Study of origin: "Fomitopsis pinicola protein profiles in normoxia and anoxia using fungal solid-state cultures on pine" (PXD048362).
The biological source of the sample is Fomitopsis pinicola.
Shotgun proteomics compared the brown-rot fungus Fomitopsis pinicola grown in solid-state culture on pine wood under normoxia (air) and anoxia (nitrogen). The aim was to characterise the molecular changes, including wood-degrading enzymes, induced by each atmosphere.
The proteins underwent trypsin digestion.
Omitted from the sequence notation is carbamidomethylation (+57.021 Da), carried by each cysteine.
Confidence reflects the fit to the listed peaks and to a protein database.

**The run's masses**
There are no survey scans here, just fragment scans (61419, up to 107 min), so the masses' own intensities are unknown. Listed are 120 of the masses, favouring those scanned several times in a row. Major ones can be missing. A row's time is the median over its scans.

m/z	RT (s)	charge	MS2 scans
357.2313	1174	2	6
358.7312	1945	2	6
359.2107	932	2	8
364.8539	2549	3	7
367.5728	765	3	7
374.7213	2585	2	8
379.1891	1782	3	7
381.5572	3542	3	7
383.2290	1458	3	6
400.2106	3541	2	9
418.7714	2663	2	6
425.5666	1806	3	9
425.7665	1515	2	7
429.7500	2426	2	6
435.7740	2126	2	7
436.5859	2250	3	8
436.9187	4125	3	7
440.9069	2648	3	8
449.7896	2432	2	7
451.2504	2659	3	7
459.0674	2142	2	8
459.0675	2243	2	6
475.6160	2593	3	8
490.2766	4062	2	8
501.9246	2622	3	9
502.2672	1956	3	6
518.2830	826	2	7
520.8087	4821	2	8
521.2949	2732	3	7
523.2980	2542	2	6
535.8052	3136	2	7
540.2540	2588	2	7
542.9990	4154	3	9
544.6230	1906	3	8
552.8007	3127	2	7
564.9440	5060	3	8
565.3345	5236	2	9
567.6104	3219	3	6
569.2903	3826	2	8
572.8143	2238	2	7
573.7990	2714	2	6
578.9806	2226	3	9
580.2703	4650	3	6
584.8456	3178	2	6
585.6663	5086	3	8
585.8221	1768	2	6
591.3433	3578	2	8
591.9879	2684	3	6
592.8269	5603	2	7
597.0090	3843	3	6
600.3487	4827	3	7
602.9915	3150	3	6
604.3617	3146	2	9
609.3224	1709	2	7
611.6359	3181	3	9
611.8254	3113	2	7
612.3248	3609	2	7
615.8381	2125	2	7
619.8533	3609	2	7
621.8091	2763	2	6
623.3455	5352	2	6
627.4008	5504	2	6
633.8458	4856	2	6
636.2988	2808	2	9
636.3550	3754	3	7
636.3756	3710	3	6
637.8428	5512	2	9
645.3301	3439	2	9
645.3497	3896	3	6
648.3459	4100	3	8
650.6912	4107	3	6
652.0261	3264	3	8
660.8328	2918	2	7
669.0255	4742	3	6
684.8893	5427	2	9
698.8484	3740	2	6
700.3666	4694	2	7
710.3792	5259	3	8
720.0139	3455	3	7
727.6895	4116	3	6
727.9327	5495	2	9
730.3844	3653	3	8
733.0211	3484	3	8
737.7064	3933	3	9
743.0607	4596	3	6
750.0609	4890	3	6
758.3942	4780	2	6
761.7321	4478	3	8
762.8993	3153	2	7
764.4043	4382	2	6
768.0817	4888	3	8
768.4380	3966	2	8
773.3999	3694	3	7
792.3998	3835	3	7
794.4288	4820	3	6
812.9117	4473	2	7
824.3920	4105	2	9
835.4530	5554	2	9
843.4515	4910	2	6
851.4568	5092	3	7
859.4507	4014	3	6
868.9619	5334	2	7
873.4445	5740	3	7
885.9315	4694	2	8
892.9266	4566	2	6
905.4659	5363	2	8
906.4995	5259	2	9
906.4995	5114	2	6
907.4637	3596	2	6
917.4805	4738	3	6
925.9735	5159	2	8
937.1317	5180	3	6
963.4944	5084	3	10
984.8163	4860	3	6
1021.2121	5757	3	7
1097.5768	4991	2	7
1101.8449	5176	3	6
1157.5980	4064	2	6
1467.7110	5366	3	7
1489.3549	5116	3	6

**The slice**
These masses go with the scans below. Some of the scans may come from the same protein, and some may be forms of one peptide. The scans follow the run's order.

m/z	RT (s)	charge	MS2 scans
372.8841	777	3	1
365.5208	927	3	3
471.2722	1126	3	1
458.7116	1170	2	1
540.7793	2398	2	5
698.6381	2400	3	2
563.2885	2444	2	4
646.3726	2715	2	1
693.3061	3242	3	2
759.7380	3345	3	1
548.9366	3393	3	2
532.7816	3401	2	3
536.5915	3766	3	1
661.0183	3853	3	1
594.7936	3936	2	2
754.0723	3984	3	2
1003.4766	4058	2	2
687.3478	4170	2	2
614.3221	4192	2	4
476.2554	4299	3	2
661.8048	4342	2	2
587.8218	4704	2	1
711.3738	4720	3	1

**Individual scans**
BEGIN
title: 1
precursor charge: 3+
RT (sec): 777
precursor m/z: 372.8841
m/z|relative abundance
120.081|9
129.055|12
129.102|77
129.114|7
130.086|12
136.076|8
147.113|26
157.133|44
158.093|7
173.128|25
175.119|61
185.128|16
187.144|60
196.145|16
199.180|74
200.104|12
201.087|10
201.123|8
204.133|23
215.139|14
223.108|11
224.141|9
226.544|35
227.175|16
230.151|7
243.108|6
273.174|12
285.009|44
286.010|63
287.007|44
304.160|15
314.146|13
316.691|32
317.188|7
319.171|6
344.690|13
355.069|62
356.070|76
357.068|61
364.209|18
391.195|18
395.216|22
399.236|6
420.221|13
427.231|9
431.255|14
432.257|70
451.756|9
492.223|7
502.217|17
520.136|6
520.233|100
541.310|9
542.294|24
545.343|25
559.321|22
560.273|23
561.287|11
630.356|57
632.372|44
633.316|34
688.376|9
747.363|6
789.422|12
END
Assigned peaks: 175.119 [y1] | 560.273 [y4] | 688.376 [y5] | 344.690 [y5^2] | 789.422 [y6] | 395.216 [y6^2] | 451.756 [y7^2] | 215.139 [b2] | 158.093 [y1-NH3] | 187.144 [a2] | 129.114 [Imm-R]
Proposed peptide: TLLTKEQQR
Conf.: 0.90
From: Eukaryotic translation initiation factor 3 subunit B (PRT1, S8E830, Fomitopsis schrenkii)

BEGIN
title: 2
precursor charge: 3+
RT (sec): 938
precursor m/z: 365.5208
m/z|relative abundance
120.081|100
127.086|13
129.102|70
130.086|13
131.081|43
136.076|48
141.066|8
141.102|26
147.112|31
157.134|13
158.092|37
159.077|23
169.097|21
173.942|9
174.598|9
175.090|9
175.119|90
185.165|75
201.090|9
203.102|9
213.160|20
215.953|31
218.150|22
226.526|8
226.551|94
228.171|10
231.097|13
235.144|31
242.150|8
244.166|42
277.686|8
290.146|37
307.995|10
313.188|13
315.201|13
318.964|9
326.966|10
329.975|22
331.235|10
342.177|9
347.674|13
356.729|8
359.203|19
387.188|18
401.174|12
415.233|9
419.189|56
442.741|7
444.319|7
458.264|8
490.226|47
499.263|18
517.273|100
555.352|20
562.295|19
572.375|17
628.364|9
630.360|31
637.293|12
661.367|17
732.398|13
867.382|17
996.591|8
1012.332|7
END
Assigned peaks: 175.119 [y1] | 290.146 [y2] | 419.189 [y3] | 490.226 [y4] | 637.293 [y5] | 867.382 [y7] | 228.171 [b2] | 458.264 [b4] | 158.092 [y1-NH3] | 401.174 [y3-H2O] | 201.090 [y3-H2O^2] | 120.081 [Imm-F]
Proposed peptide: VKTEFAEDR
Conf.: 0.99
From: Eukaryotic translation initiation factor 3 subunit B (PRT1, S8E830, Fomitopsis schrenkii)

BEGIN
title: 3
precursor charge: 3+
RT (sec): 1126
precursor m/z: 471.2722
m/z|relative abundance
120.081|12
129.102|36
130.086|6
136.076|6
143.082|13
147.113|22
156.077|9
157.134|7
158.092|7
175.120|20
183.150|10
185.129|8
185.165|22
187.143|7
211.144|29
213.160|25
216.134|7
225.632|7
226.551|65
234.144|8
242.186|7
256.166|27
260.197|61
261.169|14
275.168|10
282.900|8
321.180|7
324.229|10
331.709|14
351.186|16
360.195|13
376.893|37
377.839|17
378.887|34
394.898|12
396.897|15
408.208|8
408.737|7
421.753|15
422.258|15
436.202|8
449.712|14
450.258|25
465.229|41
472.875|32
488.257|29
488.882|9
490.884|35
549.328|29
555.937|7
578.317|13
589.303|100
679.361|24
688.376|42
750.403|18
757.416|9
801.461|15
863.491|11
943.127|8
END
Assigned peaks: 147.113 [y1] | 234.144 [y2] | 321.180 [y3] | 408.208 [y4] | 465.229 [y5] | 578.317 [y6] | 679.361 [y7] | 750.403 [y8] | 863.491 [y9] | 351.186 [b3] | 450.258 [b4] | 225.632 [b4^2] | 549.328 [b5] | 275.168 [b5^2] | 331.709 [b6^2] | 129.102 [y1-H2O] | 130.086 [y1-NH3] | 216.134 [y2-H2O]
Proposed peptide: GRHVVLATIGSSSK
Conf.: 0.99
From: Eukaryotic translation initiation factor 3 subunit B (PRT1, S8E830, Fomitopsis schrenkii)

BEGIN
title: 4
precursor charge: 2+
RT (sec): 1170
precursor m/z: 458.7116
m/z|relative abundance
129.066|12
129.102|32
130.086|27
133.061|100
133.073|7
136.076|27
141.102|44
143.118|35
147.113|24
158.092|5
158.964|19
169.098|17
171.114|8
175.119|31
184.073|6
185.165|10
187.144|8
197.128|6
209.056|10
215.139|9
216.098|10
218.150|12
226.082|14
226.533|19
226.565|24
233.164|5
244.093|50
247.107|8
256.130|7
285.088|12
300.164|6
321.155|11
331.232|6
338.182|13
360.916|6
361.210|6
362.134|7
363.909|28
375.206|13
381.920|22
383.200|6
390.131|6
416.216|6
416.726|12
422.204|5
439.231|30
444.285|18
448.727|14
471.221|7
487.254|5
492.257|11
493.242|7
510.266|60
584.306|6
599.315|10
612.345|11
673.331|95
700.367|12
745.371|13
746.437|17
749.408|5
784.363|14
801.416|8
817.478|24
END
Assigned peaks: 175.119 [y1] | 338.182 [y2] | 439.231 [y3] | 510.266 [y4] | 673.331 [y5] | 244.093 [b2] | 158.092 [y1-NH3] | 321.155 [y2-NH3] | 422.204 [y3-NH3] | 492.257 [y4-H2O] | 493.242 [y4-NH3] | 784.363 [y6-NH3] | 226.082 [b2-H2O] | 390.131 [b3-NH3] | 216.098 [a2] | 136.076 [Imm-Y]
Proposed peptide: DQYATYR
Conf.: 0.99
From: Eukaryotic translation initiation factor 3 subunit B (PRT1, S8E830, Fomitopsis schrenkii)

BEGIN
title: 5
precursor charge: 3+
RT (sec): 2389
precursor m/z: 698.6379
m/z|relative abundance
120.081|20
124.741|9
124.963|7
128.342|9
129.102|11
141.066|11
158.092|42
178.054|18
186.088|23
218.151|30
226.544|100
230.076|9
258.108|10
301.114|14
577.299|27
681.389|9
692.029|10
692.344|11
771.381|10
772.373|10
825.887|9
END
Assigned peaks: 218.151 [y2] | 577.299 [y5] | 771.381 [y7] | 186.088 [b2] | 129.102 [y1-H2O] | 158.092 [a2] | 258.108 [int. DAA] | 301.114 [int. AND] | 120.081 [Imm-F]
Proposed peptide: NANDAAFAQSAM[+15.9949]DGHPFDAK
Conf.: 0.60
From: Eukaryotic translation initiation factor 3 subunit B (PRT1, S8E830, Fomitopsis schrenkii), if the peptide is right

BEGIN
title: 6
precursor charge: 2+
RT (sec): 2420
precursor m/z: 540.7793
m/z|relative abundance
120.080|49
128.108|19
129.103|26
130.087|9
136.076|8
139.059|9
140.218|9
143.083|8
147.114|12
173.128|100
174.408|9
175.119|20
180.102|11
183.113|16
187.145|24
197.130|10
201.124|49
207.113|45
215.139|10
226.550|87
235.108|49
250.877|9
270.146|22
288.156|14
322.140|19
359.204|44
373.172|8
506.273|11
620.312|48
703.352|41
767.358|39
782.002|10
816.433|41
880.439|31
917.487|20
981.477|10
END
Assigned peaks: 175.119 [y1] | 359.204 [y3] | 506.273 [y4] | 620.312 [y5] | 767.358 [y6] | 880.439 [y7] | 981.477 [y8] | 201.124 [b2] | 703.352 [y6-CH4SO] | 816.433 [y7-CH4SO] | 917.487 [y8-CH4SO] | 183.113 [b2-H2O] | 173.128 [a2] | 187.145 [int. TL-CO] | 197.130 [int. TL-H2O] | 215.139 [int. TL] | 120.080 [Imm-F]
Proposed peptide: VTLM[+15.9949]NFPSR
Conf.: 0.99
From: Eukaryotic translation initiation factor 3 subunit B (PRT1, S8E830, Fomitopsis schrenkii)

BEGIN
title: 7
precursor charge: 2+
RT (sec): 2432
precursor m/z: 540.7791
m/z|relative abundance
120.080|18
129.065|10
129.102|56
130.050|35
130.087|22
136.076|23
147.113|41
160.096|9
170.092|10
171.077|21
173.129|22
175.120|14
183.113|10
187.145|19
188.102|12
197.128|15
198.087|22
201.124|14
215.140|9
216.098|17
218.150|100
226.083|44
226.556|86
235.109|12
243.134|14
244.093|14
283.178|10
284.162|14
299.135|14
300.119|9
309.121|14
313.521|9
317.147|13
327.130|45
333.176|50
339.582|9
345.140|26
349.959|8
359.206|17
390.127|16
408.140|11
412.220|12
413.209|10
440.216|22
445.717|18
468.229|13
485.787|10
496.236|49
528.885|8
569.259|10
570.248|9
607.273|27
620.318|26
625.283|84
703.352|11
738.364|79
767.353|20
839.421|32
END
The same precursor as scan 6 and at about the same time. The peaks in common include scan 6's b2, y1, y3, y5 and y6.
Assigned peaks: 175.120 [y1] | 359.206 [y3] | 620.318 [y5] | 767.353 [y6] | 201.124 [b2] | 703.352 [y6-CH4SO] | 183.113 [b2-H2O] | 173.129 [a2] | 120.080 [Imm-F]
Proposed peptide: VTLM[+15.9949]NFPSR
Conf.: 0.90
From: Eukaryotic translation initiation factor 3 subunit B (PRT1, S8E830, Fomitopsis schrenkii)

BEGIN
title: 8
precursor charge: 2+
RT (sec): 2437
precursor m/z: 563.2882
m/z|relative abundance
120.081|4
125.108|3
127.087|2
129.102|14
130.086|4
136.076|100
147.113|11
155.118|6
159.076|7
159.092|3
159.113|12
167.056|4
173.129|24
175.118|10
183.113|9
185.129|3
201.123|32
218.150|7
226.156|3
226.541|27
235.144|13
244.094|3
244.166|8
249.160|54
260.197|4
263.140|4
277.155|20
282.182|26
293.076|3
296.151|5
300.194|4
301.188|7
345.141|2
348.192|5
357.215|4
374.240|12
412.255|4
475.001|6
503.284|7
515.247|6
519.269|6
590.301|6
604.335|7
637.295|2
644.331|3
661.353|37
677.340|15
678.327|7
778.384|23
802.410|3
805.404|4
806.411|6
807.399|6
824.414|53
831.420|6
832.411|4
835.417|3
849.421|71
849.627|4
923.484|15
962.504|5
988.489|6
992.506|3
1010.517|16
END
Assigned peaks: 175.118 [y1] | 519.269 [y4] | 590.301 [y5] | 677.340 [y6] | 778.384 [y7] | 849.421 [y8] | 962.504 [y9] | 277.155 [b2] | 348.192 [b3] | 831.420 [y8-H2O] | 249.160 [a2] | 159.076 [int. SA] | 185.129 [int. LA] | 136.076 [Imm-Y] | 159.092 [Imm-W]
Proposed peptide: YLATSASAWR
Conf.: 0.99
From: Eukaryotic translation initiation factor 3 subunit B (PRT1, S8E830, Fomitopsis schrenkii)
Probably mixed in: LSVYGTENLK [z=2] - 147.113 [y1] | 201.123 [b2] | 260.197 [y2] | 300.194 [b3] | 374.240 [y3] | 503.284 [y4] | 661.353 [y6] | 824.414 [y7] | 923.484 [y8] | 1010.517 [y9]

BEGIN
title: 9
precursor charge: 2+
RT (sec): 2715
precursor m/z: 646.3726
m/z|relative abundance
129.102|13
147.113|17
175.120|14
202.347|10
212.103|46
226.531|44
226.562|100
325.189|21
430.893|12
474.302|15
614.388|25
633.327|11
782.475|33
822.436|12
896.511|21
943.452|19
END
Assigned peaks: 147.113 [y1] | 614.388 [y6] | 782.475 [y8] | 896.511 [y9] | 212.103 [b2] | 325.189 [b3] | 129.102 [y1-H2O]
Proposed peptide: PNLANPAPGITVK
Conf.: 0.99
From: Eukaryotic translation initiation factor 3 subunit B (PRT1, S8E830, Fomitopsis schrenkii)

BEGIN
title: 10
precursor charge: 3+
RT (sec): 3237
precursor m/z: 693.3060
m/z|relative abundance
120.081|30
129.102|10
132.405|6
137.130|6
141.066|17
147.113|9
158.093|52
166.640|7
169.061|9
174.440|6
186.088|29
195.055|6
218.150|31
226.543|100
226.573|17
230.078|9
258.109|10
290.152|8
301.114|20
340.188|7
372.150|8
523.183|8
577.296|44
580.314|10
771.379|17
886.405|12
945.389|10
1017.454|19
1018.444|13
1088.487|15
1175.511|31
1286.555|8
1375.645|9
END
Assigned peaks: 147.113 [y1] | 218.150 [y2] | 577.296 [y5] | 771.379 [y7] | 886.405 [y8] | 1017.454 [y9] | 1088.487 [y10] | 1175.511 [y11] | 186.088 [b2] | 129.102 [y1-H2O] | 1286.555 [y12-NH3] | 169.061 [b2-NH3] | 158.093 [a2] | 230.078 [int. ND] | 258.109 [int. DAA] | 290.152 [int. AAF] | 301.114 [int. AND] | 372.150 [int. ANDA] | 120.081 [Imm-F]
Proposed peptide: NANDAAFAQSAMDGHPFDAK
Conf.: 0.90
From: Eukaryotic translation initiation factor 3 subunit B (PRT1, S8E830, Fomitopsis schrenkii)

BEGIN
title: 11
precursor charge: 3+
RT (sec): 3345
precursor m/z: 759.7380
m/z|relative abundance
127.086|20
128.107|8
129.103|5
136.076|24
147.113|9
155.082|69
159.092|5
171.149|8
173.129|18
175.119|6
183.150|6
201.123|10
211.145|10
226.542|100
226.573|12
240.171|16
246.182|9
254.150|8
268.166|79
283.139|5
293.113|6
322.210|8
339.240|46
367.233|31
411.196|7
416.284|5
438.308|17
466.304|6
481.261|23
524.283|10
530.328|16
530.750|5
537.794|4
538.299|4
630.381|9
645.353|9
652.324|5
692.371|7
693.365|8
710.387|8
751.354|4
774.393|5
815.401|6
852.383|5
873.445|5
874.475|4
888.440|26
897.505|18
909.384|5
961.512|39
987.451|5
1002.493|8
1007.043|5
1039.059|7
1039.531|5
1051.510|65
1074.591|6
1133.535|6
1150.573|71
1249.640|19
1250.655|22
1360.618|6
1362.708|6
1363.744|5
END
Assigned peaks: 147.113 [y1] | 630.381 [y6] | 961.512 [y9] | 481.261 [y9^2] | 1074.591 [y10] | 537.794 [y10^2] | 201.123 [b2] | 129.103 [y1-H2O] | 173.129 [a2] | 136.076 [Imm-Y] | 538.299 [y10^2 M+1]
Proposed peptide: VTPGQQISVYELPSM[+15.9949]GLQGKK picked at isotope +1
Conf.: 0.70
From: Eukaryotic translation initiation factor 3 subunit B (PRT1, S8E830, Fomitopsis schrenkii), if the peptide is right

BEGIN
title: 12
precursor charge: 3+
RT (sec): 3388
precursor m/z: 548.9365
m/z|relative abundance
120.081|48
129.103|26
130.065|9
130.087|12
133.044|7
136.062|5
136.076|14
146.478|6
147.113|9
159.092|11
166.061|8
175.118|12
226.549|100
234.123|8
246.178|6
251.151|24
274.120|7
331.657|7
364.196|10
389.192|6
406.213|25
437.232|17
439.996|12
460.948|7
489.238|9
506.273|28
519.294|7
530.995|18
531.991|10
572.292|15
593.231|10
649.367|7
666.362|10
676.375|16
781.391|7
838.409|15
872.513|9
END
Assigned peaks: 147.113 [y1] | 246.178 [y2] | 406.213 [y3] | 519.294 [y4] | 666.362 [y5] | 781.391 [y6] | 838.409 [y7] | 251.151 [b2] | 437.232 [b3] | 129.103 [y1-H2O] | 130.087 [y1-NH3] | 389.192 [y3-NH3] | 331.657 [b5-NH3^2] | 120.081 [Imm-F] | 133.044 [Imm-C(cam)] | 159.092 [Imm-W]
Proposed peptide: LHWQNQGDFLCVK
Conf.: 0.99
From: Eukaryotic translation initiation factor 3 subunit B (PRT1, S8E830, Fomitopsis schrenkii)

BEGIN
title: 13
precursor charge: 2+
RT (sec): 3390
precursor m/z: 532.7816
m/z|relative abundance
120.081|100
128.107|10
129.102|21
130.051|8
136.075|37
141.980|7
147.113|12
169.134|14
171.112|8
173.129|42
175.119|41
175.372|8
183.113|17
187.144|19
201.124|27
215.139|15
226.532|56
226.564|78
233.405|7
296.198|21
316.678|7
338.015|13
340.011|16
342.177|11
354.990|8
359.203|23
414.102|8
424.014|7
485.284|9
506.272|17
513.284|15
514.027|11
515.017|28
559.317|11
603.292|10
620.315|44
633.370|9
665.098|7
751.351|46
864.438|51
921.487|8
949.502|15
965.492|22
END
Compared with scan 7, the neutral mass is about 15.99 Da lighter. The peaks in common include that scan's b2, y1, y3 and y5. Moved by the same mass: that scan's y6 to 751.351.
Assigned peaks: 175.119 [y1] | 359.203 [y3] | 506.272 [y4] | 620.315 [y5] | 751.351 [y6] | 864.438 [y7] | 965.492 [y8] | 201.124 [b2] | 342.177 [y3-NH3] | 603.292 [y5-NH3] | 183.113 [b2-H2O] | 296.198 [b3-H2O] | 173.129 [a2] | 187.144 [int. TL-CO] | 215.139 [int. TL] | 120.081 [Imm-F]
Proposed peptide: VTLMNFPSR
Conf.: 0.99
From: Eukaryotic translation initiation factor 3 subunit B (PRT1, S8E830, Fomitopsis schrenkii)

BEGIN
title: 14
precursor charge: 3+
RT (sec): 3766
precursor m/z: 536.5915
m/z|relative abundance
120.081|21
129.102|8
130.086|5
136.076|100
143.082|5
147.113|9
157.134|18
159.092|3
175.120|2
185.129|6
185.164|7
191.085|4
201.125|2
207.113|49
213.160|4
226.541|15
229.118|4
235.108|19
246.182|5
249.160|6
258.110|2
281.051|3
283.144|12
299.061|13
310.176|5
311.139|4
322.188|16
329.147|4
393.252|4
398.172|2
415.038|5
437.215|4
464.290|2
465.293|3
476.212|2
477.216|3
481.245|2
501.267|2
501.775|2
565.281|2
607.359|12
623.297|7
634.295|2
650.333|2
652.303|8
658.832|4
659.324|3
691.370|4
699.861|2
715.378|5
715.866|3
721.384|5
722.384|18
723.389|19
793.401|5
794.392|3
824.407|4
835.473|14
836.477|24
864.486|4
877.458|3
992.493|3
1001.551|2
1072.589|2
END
Assigned peaks: 175.120 [y1] | 322.188 [y2] | 437.215 [y3] | 623.297 [y4] | 793.401 [y6] | 481.245 [b4] | 652.303 [b6] | 634.295 [b6-H2O] | 120.081 [Imm-F] | 136.076 [Imm-Y] | 159.092 [Imm-W]
Proposed peptide: HTLENGYAVWDFR
Conf.: 0.99
From: Eukaryotic translation initiation factor 3 subunit B (PRT1, S8E830, Fomitopsis schrenkii)

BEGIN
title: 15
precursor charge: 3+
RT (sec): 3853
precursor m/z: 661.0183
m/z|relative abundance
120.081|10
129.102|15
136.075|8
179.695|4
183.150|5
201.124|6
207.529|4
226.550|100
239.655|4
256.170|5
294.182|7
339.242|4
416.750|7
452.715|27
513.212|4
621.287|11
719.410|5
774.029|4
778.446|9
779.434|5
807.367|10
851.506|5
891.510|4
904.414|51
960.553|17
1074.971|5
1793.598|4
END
Assigned peaks: 621.287 [y6] | 807.367 [y7] | 904.414 [y8] | 452.715 [y8^2] | 778.446 [b8] | 129.102 [y1-H2O] | 960.553 [b10-H2O] | 339.242 [int. PIK] | 513.212 [int. PWND]
Proposed peptide: GAPIKPVDISVPWNDSTGK
Conf.: 0.60
From: Eukaryotic translation initiation factor 3 subunit B (PRT1, S8E830, Fomitopsis schrenkii), if the peptide is right

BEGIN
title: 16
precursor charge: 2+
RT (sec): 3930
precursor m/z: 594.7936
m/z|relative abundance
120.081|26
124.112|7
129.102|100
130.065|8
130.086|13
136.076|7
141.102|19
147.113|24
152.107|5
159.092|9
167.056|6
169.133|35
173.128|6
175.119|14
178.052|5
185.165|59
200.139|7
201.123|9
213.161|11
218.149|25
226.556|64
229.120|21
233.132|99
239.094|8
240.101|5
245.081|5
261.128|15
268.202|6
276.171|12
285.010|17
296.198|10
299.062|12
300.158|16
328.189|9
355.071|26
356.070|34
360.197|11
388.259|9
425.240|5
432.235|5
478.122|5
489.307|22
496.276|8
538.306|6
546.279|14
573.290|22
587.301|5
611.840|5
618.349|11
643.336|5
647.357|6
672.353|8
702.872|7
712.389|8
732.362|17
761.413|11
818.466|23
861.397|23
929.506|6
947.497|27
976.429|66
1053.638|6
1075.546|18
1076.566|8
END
Assigned peaks: 175.119 [y1] | 432.235 [y3] | 546.279 [y4] | 732.362 [y5] | 861.397 [y6] | 976.429 [y7] | 213.161 [b2] | 328.189 [b3] | 185.165 [a2] | 159.092 [Imm-W]
Proposed peptide: LVDEWNAWR
Conf.: 0.99
From: Eukaryotic translation initiation factor 3 subunit B (PRT1, S8E830, Fomitopsis schrenkii)
Probably mixed in: M[+15.9949]IVEAFKESLETGLAK [z=3] - 147.113 [y1] | 218.149 [y2] | 261.128 [b2] | 360.197 [b3] | 388.259 [y4] | 489.307 [y5] | 618.349 [y6] | 818.466 [y8]

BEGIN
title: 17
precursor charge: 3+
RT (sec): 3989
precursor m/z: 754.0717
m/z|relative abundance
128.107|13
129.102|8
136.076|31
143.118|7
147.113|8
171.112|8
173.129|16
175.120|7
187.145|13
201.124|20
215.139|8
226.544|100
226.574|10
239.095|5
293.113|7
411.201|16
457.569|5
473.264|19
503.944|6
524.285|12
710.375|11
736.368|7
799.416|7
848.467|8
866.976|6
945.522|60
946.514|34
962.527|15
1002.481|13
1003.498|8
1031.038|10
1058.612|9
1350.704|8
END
Assigned peaks: 147.113 [y1] | 848.467 [y8] | 945.522 [y9] | 473.264 [y9^2] | 1058.612 [y10] | 1350.704 [y12] | 201.124 [b2] | 129.102 [y1-H2O] | 173.129 [a2] | 411.201 [int. PGQQ] | 524.285 [int. PGQQI] | 136.076 [Imm-Y]
Proposed peptide: VTPGQQISVYELPSMGLQGKK
Conf.: 0.90
From: Eukaryotic translation initiation factor 3 subunit B (PRT1, S8E830, Fomitopsis schrenkii)

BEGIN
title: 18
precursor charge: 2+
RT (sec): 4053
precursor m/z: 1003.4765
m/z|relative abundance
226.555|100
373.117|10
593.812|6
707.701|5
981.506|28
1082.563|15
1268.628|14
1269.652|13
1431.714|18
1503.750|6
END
Assigned peaks: 981.506 [y9] | 1082.563 [y10] | 1268.628 [y11] | 1431.714 [y12] | 373.117 [b3-H2O]
Proposed peptide: ENM[+15.9949]LAYWTPEVANQPAR
Conf.: 0.90
From: Eukaryotic translation initiation factor 3 subunit B (PRT1, S8E830, Fomitopsis schrenkii)

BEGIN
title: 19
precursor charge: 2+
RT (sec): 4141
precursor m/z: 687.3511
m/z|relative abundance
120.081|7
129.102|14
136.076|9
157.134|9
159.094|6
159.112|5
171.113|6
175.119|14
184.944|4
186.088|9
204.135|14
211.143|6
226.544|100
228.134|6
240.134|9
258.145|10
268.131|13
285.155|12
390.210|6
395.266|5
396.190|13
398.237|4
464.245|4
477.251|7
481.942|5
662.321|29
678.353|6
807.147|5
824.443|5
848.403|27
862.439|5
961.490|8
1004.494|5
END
Assigned peaks: 204.135 [y2] | 390.210 [y3] | 477.251 [y4] | 662.321 [y7] | 848.403 [y8] | 961.490 [y9] | 186.088 [b2] | 285.155 [b3] | 129.102 [y1-H2O] | 268.131 [b3-NH3] | 396.190 [b4-NH3] | 678.353 [p-H2O^2] | 398.237 [int. GVQL] | 159.094 [Imm-W]
Proposed peptide: QGVQLWGGASWGK
Conf.: 0.99
From: Eukaryotic translation initiation factor 3 subunit B (PRT1, S8E830, Fomitopsis schrenkii)

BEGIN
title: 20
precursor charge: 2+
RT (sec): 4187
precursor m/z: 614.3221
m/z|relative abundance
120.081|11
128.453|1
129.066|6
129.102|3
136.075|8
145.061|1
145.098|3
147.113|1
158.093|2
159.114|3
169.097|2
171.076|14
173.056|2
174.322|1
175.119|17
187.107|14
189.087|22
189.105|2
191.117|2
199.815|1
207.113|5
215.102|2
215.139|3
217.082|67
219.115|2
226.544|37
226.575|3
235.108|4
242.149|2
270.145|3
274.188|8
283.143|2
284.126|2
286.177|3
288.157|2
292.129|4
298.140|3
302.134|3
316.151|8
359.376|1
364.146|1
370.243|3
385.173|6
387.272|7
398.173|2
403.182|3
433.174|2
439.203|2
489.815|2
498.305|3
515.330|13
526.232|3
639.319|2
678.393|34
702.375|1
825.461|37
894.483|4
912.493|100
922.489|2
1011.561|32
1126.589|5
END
Assigned peaks: 175.119 [y1] | 274.188 [y2] | 387.272 [y3] | 515.330 [y4] | 678.393 [y5] | 825.461 [y6] | 912.493 [y7] | 1011.561 [y8] | 1126.589 [y9] | 217.082 [b2] | 316.151 [b3] | 403.182 [b4] | 158.093 [y1-NH3] | 370.243 [y3-NH3] | 498.305 [y4-NH3] | 894.483 [y7-H2O] | 298.140 [b3-H2O] | 385.173 [b4-H2O] | 189.087 [a2] | 288.157 [a3] | 159.114 [int. VS-CO] | 169.097 [int. VS-H2O] | 187.107 [int. VS] | 207.113 [int. SF-CO] | 215.102 [int. DV] | 235.108 [int. SF] | 242.149 [int. QL] | 284.126 [int. DVS-H2O] | 292.129 [int. YQ] | 302.134 [int. DVS] | 398.173 [int. SFY] | 526.232 [int. SFYQ] | 120.081 [Imm-F] | 136.075 [Imm-Y]
Proposed peptide: TDVSFYQLVR
Conf.: 0.99
From: Eukaryotic translation initiation factor 3 subunit B (PRT1, S8E830, Fomitopsis schrenkii)

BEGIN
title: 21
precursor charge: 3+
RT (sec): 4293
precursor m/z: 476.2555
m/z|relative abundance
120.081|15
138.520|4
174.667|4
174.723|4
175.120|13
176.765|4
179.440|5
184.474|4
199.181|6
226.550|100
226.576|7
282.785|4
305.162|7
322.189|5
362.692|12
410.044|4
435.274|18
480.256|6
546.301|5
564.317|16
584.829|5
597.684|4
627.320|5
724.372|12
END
Assigned peaks: 175.120 [y1] | 322.189 [y2] | 435.274 [y3] | 564.317 [y4] | 305.162 [y2-NH3] | 546.301 [y4-H2O] | 120.081 [Imm-F]
Proposed peptide: KSIFCNLEIFR
Conf.: 0.90
From: Eukaryotic translation initiation factor 3 subunit B (PRT1, S8E830, Fomitopsis schrenkii)

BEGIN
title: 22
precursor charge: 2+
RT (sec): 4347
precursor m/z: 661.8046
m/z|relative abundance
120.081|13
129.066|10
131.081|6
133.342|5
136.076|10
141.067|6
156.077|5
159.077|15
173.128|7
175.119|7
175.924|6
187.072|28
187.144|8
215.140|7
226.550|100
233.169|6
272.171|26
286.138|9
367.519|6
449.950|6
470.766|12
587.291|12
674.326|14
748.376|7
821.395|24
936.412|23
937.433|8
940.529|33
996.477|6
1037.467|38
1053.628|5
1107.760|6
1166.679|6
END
Assigned peaks: 175.119 [y1] | 272.171 [y2] | 587.291 [y4] | 674.326 [y5] | 821.395 [y6] | 936.412 [y7] | 1037.467 [y8] | 187.072 [b2] | 286.138 [b3] | 159.077 [a2] | 120.081 [Imm-F]
Proposed peptide: DAVTDFSWEPR
Conf.: 0.99
From: Eukaryotic translation initiation factor 3 subunit B (PRT1, S8E830, Fomitopsis schrenkii)

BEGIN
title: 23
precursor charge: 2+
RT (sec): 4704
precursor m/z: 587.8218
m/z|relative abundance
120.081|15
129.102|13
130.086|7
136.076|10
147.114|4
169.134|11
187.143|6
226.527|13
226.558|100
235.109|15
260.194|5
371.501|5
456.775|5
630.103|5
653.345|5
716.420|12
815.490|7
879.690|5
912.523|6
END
Assigned peaks: 147.114 [y1] | 260.194 [y2] | 716.420 [y6] | 815.490 [y7] | 456.775 [y8^2] | 129.102 [y1-H2O] | 130.086 [y1-NH3] | 235.109 [a2] | 120.081 [Imm-F]
Proposed peptide: DFPVEVVELK
Conf.: 0.99
From: Eukaryotic translation initiation factor 3 subunit B (PRT1, S8E830, Fomitopsis schrenkii)

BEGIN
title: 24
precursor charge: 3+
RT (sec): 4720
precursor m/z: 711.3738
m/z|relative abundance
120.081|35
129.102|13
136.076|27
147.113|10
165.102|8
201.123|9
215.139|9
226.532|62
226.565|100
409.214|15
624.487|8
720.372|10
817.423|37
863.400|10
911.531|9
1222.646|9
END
Relative to scan 17, this peptide measures about 128.09 Da lighter. Recurring here: that scan's b2 and y1. Shifted by that mass, divided by the ion's charge: scan 17's y8 to 720.372 (y7 here), y9 to 817.423 (y8 here), y9^2 to 409.214 (y8^2 here).
Assigned peaks: 147.113 [y1] | 720.372 [y7] | 817.423 [y8] | 409.214 [y8^2] | 201.123 [b2] | 129.102 [y1-H2O] | 136.076 [Imm-Y]
Proposed peptide: VTPGQQISVYELPSMGLQGK
Conf.: 0.60
From: Eukaryotic translation initiation factor 3 subunit B (PRT1, S8E830, Fomitopsis schrenkii), if the peptide is right

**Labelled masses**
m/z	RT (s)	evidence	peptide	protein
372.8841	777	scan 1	TLLTKEQQR	PRT1
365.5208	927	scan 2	VKTEFAEDR	PRT1
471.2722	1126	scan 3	GRHVVLATIGSSSK	PRT1
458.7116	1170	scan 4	DQYATYR	PRT1
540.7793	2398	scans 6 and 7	VTLM[+15.9949]NFPSR	PRT1
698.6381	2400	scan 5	NANDAAFAQSAM[+15.9949]DGHPFDAK (uncertain)	PRT1, if the peptide is right
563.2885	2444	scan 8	YLATSASAWR	PRT1
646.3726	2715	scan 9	PNLANPAPGITVK	PRT1
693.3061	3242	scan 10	NANDAAFAQSAMDGHPFDAK	PRT1
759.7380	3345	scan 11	VTPGQQISVYELPSM[+15.9949]GLQGKK picked at isotope +1 (uncertain)	PRT1, if the peptide is right
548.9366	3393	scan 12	LHWQNQGDFLCVK	PRT1
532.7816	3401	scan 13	VTLMNFPSR	PRT1
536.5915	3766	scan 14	HTLENGYAVWDFR	PRT1
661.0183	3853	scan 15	GAPIKPVDISVPWNDSTGK (uncertain)	PRT1, if the peptide is right
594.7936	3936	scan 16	LVDEWNAWR	PRT1
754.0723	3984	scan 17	VTPGQQISVYELPSMGLQGKK	PRT1
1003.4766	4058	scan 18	ENM[+15.9949]LAYWTPEVANQPAR	PRT1
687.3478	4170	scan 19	QGVQLWGGASWGK	PRT1
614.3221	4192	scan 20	TDVSFYQLVR	PRT1
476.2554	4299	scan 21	KSIFCNLEIFR	PRT1
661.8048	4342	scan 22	DAVTDFSWEPR	PRT1
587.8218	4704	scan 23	DFPVEVVELK	PRT1
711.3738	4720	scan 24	VTPGQQISVYELPSMGLQGK (uncertain)	PRT1, if the peptide is right

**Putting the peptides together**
- Scans 1, 2, 3, 4, 6, 7, 8, 9, 10, 12, 13, 14, 16, 17, 18, 19, 20, 21, 22 and 23: 18 peptides of Eukaryotic translation initiation factor 3 subunit B (PRT1, S8E830, Fomitopsis schrenkii). These scans cover residues 95-114, 160-166, 210-222, 318-338, 375-400, 416-428, 437-447, 452-472, 484-506, 531-544, 596-618, 641-649, 684-692 and 695-703 of its 741 residues. Scans 5, 11, 15 and 24 may belong here too.